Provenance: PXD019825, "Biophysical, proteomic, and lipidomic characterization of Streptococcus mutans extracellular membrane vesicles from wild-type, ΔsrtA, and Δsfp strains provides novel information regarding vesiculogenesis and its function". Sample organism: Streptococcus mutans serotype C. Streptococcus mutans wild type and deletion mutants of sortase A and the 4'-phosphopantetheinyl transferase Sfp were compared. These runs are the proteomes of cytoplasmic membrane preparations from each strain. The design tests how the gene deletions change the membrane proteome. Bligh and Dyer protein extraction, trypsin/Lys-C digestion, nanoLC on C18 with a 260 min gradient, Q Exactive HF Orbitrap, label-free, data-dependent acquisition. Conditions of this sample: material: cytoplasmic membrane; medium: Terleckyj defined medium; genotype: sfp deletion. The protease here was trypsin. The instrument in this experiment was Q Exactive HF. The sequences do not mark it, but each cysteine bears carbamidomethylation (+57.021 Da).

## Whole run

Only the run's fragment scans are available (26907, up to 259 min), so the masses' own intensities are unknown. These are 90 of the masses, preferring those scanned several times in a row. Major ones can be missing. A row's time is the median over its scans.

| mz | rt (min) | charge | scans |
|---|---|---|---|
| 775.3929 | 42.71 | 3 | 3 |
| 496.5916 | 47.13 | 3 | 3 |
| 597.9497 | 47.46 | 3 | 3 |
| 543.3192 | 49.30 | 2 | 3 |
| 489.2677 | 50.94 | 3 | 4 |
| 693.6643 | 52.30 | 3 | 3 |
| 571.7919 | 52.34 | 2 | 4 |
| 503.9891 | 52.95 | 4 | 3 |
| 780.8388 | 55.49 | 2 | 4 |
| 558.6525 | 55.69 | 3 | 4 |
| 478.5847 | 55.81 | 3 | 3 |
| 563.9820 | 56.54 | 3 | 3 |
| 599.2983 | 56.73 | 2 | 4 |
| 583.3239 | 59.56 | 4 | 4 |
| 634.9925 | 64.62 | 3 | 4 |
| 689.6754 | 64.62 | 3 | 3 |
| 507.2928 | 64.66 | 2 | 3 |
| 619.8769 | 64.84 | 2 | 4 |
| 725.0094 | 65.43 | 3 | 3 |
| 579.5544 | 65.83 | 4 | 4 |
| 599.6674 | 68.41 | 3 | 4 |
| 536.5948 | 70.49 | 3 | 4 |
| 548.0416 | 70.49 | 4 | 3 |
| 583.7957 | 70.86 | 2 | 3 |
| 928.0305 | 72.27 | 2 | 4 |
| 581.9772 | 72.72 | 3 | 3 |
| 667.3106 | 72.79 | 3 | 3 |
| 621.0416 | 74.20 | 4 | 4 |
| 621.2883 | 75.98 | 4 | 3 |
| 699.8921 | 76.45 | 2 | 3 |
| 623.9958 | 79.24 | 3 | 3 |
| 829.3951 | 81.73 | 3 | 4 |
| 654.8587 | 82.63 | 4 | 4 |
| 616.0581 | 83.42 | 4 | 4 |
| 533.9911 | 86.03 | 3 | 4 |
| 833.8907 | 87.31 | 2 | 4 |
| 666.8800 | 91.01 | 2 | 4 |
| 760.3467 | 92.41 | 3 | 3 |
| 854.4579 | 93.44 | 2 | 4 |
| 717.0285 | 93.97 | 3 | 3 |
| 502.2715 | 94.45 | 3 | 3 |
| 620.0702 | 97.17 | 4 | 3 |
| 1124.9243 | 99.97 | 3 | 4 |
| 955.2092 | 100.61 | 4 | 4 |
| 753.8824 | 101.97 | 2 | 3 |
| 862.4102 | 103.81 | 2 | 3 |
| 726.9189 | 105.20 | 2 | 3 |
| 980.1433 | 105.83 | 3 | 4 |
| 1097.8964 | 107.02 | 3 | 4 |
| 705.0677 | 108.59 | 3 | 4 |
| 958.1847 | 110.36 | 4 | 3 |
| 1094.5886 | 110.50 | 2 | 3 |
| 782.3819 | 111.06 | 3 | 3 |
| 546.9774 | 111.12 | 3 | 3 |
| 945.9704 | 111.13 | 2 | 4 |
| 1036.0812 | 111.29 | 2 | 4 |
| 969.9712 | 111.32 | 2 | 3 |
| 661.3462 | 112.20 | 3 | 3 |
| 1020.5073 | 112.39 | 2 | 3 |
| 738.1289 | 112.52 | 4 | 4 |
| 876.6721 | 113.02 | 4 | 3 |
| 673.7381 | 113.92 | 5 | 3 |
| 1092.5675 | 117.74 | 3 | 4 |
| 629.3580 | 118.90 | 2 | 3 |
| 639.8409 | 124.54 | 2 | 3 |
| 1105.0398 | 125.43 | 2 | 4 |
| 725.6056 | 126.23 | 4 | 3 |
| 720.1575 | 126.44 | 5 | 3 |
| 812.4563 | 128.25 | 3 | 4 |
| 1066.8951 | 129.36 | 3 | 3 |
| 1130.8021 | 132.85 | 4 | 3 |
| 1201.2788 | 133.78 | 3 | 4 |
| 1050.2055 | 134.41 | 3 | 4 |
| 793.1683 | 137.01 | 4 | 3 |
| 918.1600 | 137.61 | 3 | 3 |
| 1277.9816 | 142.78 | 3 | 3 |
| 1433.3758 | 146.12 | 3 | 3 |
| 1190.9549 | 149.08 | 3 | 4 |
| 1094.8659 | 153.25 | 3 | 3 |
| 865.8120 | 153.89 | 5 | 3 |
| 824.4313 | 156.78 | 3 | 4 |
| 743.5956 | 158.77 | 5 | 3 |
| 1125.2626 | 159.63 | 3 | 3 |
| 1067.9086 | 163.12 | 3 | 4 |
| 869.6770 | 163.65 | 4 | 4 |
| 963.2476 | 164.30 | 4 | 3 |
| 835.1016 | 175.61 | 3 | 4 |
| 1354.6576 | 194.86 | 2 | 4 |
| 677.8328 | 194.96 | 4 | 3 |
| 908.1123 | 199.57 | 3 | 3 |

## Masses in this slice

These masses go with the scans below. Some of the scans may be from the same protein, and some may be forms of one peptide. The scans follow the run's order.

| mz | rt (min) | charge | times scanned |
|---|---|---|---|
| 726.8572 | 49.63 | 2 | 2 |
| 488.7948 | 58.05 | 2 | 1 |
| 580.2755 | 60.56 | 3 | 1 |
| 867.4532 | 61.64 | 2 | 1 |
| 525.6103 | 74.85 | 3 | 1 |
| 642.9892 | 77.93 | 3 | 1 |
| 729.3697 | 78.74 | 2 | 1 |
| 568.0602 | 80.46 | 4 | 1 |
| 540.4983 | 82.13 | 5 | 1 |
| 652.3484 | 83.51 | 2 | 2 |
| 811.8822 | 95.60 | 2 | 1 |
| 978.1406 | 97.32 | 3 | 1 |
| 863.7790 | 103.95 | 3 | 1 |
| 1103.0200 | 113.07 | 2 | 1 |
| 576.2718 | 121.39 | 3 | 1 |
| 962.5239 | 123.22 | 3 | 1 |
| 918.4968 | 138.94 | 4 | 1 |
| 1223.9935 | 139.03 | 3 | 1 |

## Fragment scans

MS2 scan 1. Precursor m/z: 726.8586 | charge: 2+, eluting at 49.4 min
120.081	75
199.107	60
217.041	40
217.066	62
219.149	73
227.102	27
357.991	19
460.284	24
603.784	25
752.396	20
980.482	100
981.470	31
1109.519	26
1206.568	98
Assignments:
- y4, 460.284
- y6, 752.396
- y8, 980.482
- y9, 1109.519
- y10, 1206.568
- y10^2, 603.784
- a2, 219.149
- PE-CO internal, 199.107
- PE internal, 227.102
- Imm-F, 120.081
Best candidate: FVPENNYETAIR (0.90)

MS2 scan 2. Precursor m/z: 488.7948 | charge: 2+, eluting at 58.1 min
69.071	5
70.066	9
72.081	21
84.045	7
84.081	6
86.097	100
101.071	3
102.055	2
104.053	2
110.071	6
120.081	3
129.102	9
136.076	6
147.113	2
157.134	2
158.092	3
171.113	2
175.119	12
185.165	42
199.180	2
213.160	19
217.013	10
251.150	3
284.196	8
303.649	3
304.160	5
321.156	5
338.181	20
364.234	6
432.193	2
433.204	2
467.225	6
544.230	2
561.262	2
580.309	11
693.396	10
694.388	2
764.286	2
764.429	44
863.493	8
Assignments:
- y1, 175.119
- y2, 338.181
- y3, 467.225
- y4, 580.309
- y5, 693.396
- y6, 764.429
- y7, 863.493
- b2, 213.160
- b3, 284.196
- y1-NH3, 158.092
- y2-NH3, 321.156
- a2, 185.165
- VA internal, 171.113
- Imm-V, 72.081
- Imm-E-H2O, 84.045
- Imm-L/I, 86.097
- Imm-E, 102.055
- Imm-Y, 136.076
Best candidate: IVALIEYR (0.99)

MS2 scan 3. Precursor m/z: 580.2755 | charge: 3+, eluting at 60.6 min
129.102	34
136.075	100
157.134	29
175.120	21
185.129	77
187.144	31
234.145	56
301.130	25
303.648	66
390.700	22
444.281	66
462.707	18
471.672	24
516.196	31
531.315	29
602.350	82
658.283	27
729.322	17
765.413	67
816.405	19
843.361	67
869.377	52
Assignments:
- y2, 234.145
- y4, 444.281
- y5, 531.315
- y6, 602.350
- y7, 765.413
- b2, 301.130
- b5, 658.283
- b6, 729.322
- b7, 843.361
- y1-H2O, 129.102
- Imm-Y, 136.075
Best candidate: HYEIDANMYASPLSK (0.99)

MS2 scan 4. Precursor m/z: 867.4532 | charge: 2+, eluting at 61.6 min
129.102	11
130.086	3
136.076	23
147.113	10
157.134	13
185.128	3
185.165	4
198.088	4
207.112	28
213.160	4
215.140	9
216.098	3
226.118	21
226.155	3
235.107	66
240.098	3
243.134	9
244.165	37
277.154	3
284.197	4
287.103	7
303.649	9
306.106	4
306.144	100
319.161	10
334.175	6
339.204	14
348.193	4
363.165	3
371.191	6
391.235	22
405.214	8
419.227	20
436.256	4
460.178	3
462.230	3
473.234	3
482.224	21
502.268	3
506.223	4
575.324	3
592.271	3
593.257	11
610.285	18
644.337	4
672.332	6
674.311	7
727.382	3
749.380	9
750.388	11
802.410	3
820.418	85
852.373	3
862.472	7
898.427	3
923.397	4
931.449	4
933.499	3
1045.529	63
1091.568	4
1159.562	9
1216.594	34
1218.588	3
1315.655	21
Assignments:
- y1, 147.113
- y3, 319.161
- y4, 482.224
- y5, 610.285
- y7, 820.418
- y9, 1045.529
- y10, 1159.562
- y11, 1216.594
- y12, 1315.655
- y14^2, 750.388
- b2, 235.107
- b3, 306.144
- b4, 419.227
- y1-H2O, 129.102
- y1-NH3, 130.086
- y5-H2O, 592.271
- y5-NH3, 593.257
- y7-H2O, 802.410
- y8-NH3, 931.449
- b7-NH3, 672.332
- a2, 207.112
- a4, 391.235
- AI-CO internal, 157.134
- AI internal, 185.128
- IV-CO internal, 185.165
- IV internal, 213.160
- PQ internal, 226.118
- AIV internal, 284.197
- QPI internal, 339.204
- YAI internal, 348.193
- IQY internal, 405.214
- PQPI internal, 436.256
- IQYG internal, 462.230
- PIQY internal, 502.268
- PIQYGD internal, 674.311
- Imm-Y, 136.076
Best candidate: AYAIVGNPQPIQYGDK (0.90)

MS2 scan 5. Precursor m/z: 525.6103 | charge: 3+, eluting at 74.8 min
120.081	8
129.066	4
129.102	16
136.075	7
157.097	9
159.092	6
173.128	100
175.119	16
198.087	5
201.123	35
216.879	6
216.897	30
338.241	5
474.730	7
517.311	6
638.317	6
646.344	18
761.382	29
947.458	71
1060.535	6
Assignments:
- y1, 175.119
- y4, 517.311
- y5, 646.344
- y6, 761.382
- y7, 947.458
- y8, 1060.535
- y11^2, 638.317
- b2, 201.123
- a2, 173.128
- GA internal, 129.066
- VG-CO internal, 129.102
- VG internal, 157.097
- Imm-W, 159.092
Best candidate: SLVGASIWDEVKDR (0.99)

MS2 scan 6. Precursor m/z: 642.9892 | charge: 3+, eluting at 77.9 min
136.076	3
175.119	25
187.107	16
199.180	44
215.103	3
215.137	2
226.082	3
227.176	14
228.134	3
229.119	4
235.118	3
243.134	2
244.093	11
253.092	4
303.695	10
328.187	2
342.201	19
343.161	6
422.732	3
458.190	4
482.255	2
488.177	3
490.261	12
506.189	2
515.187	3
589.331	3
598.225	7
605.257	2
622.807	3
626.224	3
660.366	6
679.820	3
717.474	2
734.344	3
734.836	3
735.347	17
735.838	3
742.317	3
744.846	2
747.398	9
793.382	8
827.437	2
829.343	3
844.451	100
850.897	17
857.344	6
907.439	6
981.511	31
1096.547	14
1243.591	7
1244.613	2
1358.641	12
Assignments:
- y1, 175.119
- y4, 490.261
- y5, 589.331
- y6, 660.366
- y7, 747.398
- y8, 844.451
- y8^2, 422.732
- y9, 981.511
- y10, 1096.547
- y12, 1358.641
- y12^2, 679.820
- y14^2, 793.382
- y15^2, 850.897
- y16^2, 907.439
- b2, 227.176
- b3, 342.201
- y9-H2O^2, 482.255
- a2, 199.180
- VS internal, 187.107
- DV internal, 215.103
- VQ internal, 228.134
- LD internal, 229.119
- HP internal, 235.118
- QD internal, 244.093
- DH internal, 253.092
- LDV internal, 328.187
- DVQ internal, 343.161
- DVQD internal, 458.190
- QDFD internal, 506.189
- DFDH internal, 515.187
Best candidate: ILDVQDFDHPSAVSLDR (0.99)

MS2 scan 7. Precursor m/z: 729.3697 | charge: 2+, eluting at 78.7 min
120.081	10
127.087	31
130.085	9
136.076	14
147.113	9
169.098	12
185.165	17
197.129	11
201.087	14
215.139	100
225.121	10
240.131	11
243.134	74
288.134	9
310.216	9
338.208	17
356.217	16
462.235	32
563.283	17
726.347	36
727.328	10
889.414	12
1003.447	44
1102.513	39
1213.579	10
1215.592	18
Assignments:
- y1, 147.113
- y3, 462.235
- y4, 563.283
- y5, 726.347
- y6, 889.414
- y7, 1003.447
- y8, 1102.513
- y9, 1215.592
- b2, 243.134
- b3, 356.217
- y1-NH3, 130.085
- b2-H2O, 225.121
- b3-H2O, 338.208
- a2, 215.139
- TW internal, 288.134
- Imm-Y, 136.076
Best candidate: EIIVNYYTWEK (0.99)

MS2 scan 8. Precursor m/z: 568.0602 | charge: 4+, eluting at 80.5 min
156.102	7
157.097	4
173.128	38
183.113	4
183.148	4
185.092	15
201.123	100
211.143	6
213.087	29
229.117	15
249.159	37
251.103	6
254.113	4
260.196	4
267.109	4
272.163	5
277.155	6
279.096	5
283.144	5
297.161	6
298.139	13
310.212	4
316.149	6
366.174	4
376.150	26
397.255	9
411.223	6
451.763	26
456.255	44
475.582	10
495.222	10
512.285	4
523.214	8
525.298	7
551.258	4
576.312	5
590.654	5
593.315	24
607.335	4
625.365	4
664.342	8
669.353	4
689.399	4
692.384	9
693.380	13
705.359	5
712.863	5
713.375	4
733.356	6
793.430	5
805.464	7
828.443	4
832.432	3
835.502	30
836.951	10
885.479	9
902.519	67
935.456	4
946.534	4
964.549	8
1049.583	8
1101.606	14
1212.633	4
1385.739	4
Assignments:
- y2, 260.196
- y3, 397.255
- y4, 512.285
- y5, 625.365
- y7, 835.502
- y8, 964.549
- y9, 1101.606
- y12, 1385.739
- y12^2, 693.380
- y14^2, 793.430
- y15^2, 836.951
- y16^2, 885.479
- y16^3, 590.654
- b2, 229.117
- b3, 316.149
- y8-H2O, 946.534
- y15-NH3^2, 828.443
- b3-H2O, 298.139
- b4-H2O, 411.223
- a2, 201.123
- VHE internal, 366.174
- PLIDH internal, 576.312
- PLIDHI internal, 689.399
Best candidate: DISIAPSSIANVHEPLIDHIK (0.99)
Probable second peptide in the scan: YLPDYFPLVHPSPR, 3+, precursor 567.63. Ions: b2 277.155, y4 456.255, y5 593.315, y6 692.384, y7 805.464, y8 902.519, y9 1049.583

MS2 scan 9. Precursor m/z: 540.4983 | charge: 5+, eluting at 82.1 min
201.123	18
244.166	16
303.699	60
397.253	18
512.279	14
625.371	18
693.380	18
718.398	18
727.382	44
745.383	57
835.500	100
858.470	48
Against scan 8, the neutral mass is about 429.24 Da heavier. The peaks in common include scan 8's y3, y4, y5, y7 and y12^2. Shifted by that mass: scan 8's b3 to 745.383 (b7 here).
Assignments:
- y3, 397.253
- y4, 512.279
- y5, 625.371
- y7, 835.500
- y12^2, 693.380
- b7, 745.383
- b8, 858.470
- b7-H2O, 727.382
- IS internal, 201.123
Best candidate: MGIKDISIAPSSIANVHEPLIDHIK (0.90)

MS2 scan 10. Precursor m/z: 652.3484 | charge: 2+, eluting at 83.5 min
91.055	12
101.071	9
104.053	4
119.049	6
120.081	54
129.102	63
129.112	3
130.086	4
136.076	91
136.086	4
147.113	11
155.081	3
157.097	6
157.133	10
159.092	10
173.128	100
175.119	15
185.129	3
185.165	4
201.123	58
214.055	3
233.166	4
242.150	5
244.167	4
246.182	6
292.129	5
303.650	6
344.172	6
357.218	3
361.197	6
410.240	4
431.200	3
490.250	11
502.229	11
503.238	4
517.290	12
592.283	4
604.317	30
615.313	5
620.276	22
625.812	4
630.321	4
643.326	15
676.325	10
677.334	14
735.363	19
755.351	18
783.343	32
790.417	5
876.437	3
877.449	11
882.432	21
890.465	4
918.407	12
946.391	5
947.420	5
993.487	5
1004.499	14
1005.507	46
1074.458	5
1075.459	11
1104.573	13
Against scan 5, this peptide measures about 271.13 Da lighter. The peaks in common include scan 5's b2. Shifted by that mass: that scan's y4 to 246.182 (y2 here), y6 to 490.250 (y4 here), y7 to 676.325 (y5 here).
Assignments:
- y1, 147.113
- y2, 246.182
- y4, 490.250
- y5, 676.325
- y7, 876.437
- y9, 1004.499
- b2, 201.123
- b4, 357.218
- y1-H2O, 129.102
- y1-NH3, 130.086
- b5-H2O, 410.240
- a2, 173.128
- SIWD internal, 502.229
- Imm-W, 159.092
Best candidate: SLVGASIWDEVK (0.99)
Probable second peptide in the scan: RYENGYYQFMSGVWR, 3+, precursor 652.63. Ions: y1 175.119, y2 361.197, y4 517.290, y5 604.317, b5 620.276, y6 735.363, b6 783.343, y7 882.432, b8 1074.458

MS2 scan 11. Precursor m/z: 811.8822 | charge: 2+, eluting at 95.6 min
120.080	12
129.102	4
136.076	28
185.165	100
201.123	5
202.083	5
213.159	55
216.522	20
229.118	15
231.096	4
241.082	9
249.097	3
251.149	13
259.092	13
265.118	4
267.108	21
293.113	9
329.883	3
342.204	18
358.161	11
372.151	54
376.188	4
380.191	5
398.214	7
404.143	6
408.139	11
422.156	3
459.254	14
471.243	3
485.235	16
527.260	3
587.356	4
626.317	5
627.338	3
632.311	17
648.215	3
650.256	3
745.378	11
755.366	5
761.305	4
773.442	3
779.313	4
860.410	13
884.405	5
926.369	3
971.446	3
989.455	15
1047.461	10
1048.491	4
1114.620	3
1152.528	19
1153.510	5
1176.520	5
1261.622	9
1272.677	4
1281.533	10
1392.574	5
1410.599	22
Assignments:
- y3, 372.151
- y4, 485.235
- y5, 632.311
- y6, 745.378
- y7, 860.410
- y8, 989.455
- y9, 1152.528
- y11, 1410.599
- b2, 213.159
- b3, 342.204
- b4, 471.243
- y8-H2O, 971.446
- y11-H2O, 1392.574
- a2, 185.165
- VE-CO internal, 201.123
- VE internal, 229.118
- EE-CO internal, 231.096
- EE-H2O internal, 241.082
- HE-H2O internal, 249.097
- LH internal, 251.149
- EE internal, 259.092
- EY-CO internal, 265.118
- HE internal, 267.108
- EY internal, 293.113
- VEE internal, 358.161
- DLF internal, 376.188
- LHE internal, 380.191
- EEY-H2O internal, 404.143
- YED internal, 408.139
- EEY internal, 422.156
- FLHE internal, 527.260
- Imm-F, 120.080
- Imm-Y, 136.076
Best candidate: IVEEYEDLFLHES (0.99)

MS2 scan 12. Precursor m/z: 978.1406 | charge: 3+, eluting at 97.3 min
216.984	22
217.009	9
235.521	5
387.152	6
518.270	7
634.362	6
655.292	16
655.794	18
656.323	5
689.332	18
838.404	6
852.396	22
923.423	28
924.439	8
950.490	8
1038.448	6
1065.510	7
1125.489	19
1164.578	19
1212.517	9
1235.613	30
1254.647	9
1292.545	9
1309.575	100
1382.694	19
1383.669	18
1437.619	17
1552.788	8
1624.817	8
Assignments:
- y5, 518.270
- y7, 689.332
- y8, 852.396
- y9, 923.423
- y10, 1038.448
- y11, 1125.489
- y12, 1212.517
- y13, 1309.575
- y13^2, 655.292
- y15, 1437.619
- b9, 950.490
- b10, 1065.510
- b11, 1164.578
- b12, 1235.613
- b13, 1382.694
- b15, 1552.788
- y13-NH3, 1292.545
- PSSD internal, 387.152
- y13^2+i, 655.794
Best candidate: AIATDDIHIDVAFLGAPSSDAYGNANGTR (0.99)

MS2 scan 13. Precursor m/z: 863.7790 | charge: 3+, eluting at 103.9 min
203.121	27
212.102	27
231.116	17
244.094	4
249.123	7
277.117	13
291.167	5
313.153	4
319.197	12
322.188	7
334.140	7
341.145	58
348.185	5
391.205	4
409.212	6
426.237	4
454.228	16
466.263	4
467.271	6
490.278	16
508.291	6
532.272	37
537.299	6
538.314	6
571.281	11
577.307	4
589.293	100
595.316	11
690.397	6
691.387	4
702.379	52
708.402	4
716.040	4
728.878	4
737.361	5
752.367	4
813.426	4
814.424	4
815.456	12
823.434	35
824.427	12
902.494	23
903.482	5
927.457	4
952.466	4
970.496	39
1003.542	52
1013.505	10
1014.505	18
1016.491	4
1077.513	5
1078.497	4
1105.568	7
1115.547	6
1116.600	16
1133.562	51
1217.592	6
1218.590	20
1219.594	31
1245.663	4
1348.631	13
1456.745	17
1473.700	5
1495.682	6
Assignments:
- y3, 291.167
- y4, 348.185
- y6, 532.272
- y7, 589.293
- y8, 702.379
- y9, 815.456
- y10, 902.494
- y11, 1003.542
- y13, 1245.663
- y15, 1456.745
- y15^2, 728.878
- b3, 322.188
- b4, 409.212
- b5, 508.291
- b6, 595.316
- b7, 708.402
- b8, 823.434
- b9, 970.496
- b10, 1133.562
- b13, 1473.700
- b13^2, 737.361
- y7-H2O, 571.281
- b4-H2O, 391.205
- b5-H2O, 490.278
- b6-H2O, 577.307
- b7-H2O, 690.397
- b10-H2O, 1115.547
- a10, 1105.568
- PN internal, 212.102
- NE internal, 244.094
- PNE internal, 341.145
- PNEI internal, 454.228
Best candidate: ALHSVSIDFYPNEITSLIGPSGSGK (0.99)
Probable second peptide in the scan: VMFEGFSNFQAFATK, 2+, precursor 862.41. Ions: b2 231.116, y3 319.197, y4 466.263, y5 537.299, y9 1013.505, y11 1217.592

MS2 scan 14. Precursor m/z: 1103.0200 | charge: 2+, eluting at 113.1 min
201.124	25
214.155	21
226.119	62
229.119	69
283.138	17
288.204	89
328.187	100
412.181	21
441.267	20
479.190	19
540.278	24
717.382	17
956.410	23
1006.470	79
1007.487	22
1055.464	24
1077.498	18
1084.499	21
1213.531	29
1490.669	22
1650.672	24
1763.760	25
Assignments:
- y2, 288.204
- y9, 1084.499
- y10, 1213.531
- y12, 1490.669
- y13, 1650.672
- y14, 1763.760
- b2, 229.119
- b3, 328.187
- b4, 441.267
- a2, 201.124
Best candidate: DLVIICNYEGNAYFEDLR as its M+1 isotope (0.90)

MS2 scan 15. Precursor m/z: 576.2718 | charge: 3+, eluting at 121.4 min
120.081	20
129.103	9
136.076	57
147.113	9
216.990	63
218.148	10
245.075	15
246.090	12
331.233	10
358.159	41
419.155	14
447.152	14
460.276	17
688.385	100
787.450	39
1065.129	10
Assignments:
- y1, 147.113
- y2, 218.148
- y3, 331.233
- y4, 460.276
- y6, 688.385
- y7, 787.450
- y1-H2O, 129.103
- b4-H2O, 447.152
- DE internal, 245.075
- MN internal, 246.090
- LDE internal, 358.159
- Imm-Y, 136.076
Best candidate: EGDYVMNMVLDEIAK (0.90)

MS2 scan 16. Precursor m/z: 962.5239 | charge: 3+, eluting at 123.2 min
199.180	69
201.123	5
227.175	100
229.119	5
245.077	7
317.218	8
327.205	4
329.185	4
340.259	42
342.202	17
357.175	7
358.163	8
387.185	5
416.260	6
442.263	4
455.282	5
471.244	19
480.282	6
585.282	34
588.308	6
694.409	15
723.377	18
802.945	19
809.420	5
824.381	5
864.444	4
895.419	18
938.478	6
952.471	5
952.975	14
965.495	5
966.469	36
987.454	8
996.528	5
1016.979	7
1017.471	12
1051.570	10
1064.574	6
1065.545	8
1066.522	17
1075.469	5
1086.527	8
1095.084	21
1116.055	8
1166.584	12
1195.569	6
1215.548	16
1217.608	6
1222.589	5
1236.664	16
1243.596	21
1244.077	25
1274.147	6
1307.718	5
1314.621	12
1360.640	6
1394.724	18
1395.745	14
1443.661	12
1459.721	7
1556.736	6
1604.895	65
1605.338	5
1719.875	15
Assignments:
- y3, 317.218
- y4, 480.282
- y6, 694.409
- y8, 938.478
- y9, 1051.570
- y11, 1236.664
- y12, 1307.718
- y15, 1604.895
- y15^2, 802.945
- y21^2, 1095.084
- b2, 227.175
- b3, 340.259
- a2, 199.180
- IS internal, 201.123
- LD internal, 229.119
- DE internal, 245.077
- LLD internal, 342.202
- PTSA internal, 357.175
- LDE internal, 358.163
- SALD internal, 387.185
- ILLD internal, 455.282
- LLDE internal, 471.244
- PTSALD internal, 585.282
Best candidate: IILLDEPTSALDPISAGKIEDTLYGLK (0.90)

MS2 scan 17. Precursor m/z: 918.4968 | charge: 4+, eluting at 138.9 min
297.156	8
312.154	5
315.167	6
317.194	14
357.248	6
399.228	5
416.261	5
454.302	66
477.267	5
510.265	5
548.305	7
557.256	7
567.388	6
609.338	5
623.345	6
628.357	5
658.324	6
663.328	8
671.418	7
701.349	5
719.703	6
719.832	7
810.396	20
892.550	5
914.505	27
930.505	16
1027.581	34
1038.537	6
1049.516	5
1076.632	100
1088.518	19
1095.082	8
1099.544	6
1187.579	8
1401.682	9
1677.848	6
Assignments:
- y16^2, 930.505
- y19^2, 1095.082
- b3, 315.167
- b6, 628.357
- b3-H2O, 297.156
Best candidate: VNTVITPGTSVDVVVTEVGIAINPNRPDLIEYFK as its M+1 isotope (0.60)

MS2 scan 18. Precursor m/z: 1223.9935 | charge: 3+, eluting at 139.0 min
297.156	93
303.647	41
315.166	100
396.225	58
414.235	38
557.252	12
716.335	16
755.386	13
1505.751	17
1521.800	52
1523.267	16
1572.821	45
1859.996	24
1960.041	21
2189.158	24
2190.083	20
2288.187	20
Assignments:
- y12, 1505.751
- y16, 1859.996
- y19, 2189.158
- y20, 2288.187
- y28^2, 1521.800
- b3, 315.166
- b4, 414.235
- b3-H2O, 297.156
- b4-H2O, 396.225
- PGTSVD internal, 557.252
Best candidate: VNTVITPGTSVDVVVTEVGIAINPNRPDLIEYFK (0.60)

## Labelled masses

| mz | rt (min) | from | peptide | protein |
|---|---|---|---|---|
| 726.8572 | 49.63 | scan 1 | FVPENNYETAIR | Glycosyltransferase family 1 protein (A0AAX1K579) |
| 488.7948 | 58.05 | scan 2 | IVALIEYR | cilA |
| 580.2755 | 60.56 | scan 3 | HYEIDANMYASPLSK | cilA |
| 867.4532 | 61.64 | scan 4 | AYAIVGNPQPIQYGDK | cilA |
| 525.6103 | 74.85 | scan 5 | SLVGASIWDEVKDR | pstB1 |
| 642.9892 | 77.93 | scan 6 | ILDVQDFDHPSAVSLDR | cilA |
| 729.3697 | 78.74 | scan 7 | EIIVNYYTWEK | Glycosyltransferase family 1 protein (A0AAX1K579) |
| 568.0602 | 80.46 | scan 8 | DISIAPSSIANVHEPLIDHIK | cilA |
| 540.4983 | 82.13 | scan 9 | MGIKDISIAPSSIANVHEPLIDHIK | cilA |
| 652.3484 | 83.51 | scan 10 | SLVGASIWDEVK | pstB1 |
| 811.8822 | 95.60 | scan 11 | IVEEYEDLFLHES | Glycosyltransferase family 1 protein (A0AAX1K579) |
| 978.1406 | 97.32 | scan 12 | AIATDDIHIDVAFLGAPSSDAYGNANGTR | cilA |
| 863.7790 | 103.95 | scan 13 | ALHSVSIDFYPNEITSLIGPSGSGK | pstB1 |
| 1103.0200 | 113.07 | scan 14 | DLVIICNYEGNAYFEDLR as its M+1 isotope | Glycosyltransferase family 1 protein (A0AAX1K579) |
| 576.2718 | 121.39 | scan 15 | EGDYVMNMVLDEIAK | cilA |
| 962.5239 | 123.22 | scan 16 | IILLDEPTSALDPISAGKIEDTLYGLK | pstB1 |
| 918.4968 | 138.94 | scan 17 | VNTVITPGTSVDVVVTEVGIAINPNRPDLIEYFK as its M+1 isotope (uncertain) | cilA, if the peptide is right |
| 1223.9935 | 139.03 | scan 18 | VNTVITPGTSVDVVVTEVGIAINPNRPDLIEYFK (uncertain) | cilA, if the peptide is right |

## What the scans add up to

- Scans 1, 7, 11 and 14: 4 peptides of Glycosyltransferase family 1 protein (IGS65_004000, A0AAX1K579). These scans cover residues 219-230, 240-257 and 361-384 of its 384 residues.
- Scans 2, 3, 4, 6, 8, 9, 12 and 15: 8 peptides of Citrate lyase alpha chain (cilA, Q8DUC1). These scans cover residues 75-114, 154-182, 325-341, 346-360 and 477-500 of its 511 residues. Scans 17 and 18 may belong here too.
- Scans 5, 10, 13 and 16: 4 peptides of Phosphate import ATP-binding protein PstB 1 (pstB1, Q8DU24). These scans cover residues 20-44, 128-141 and 169-195 of its 252 residues.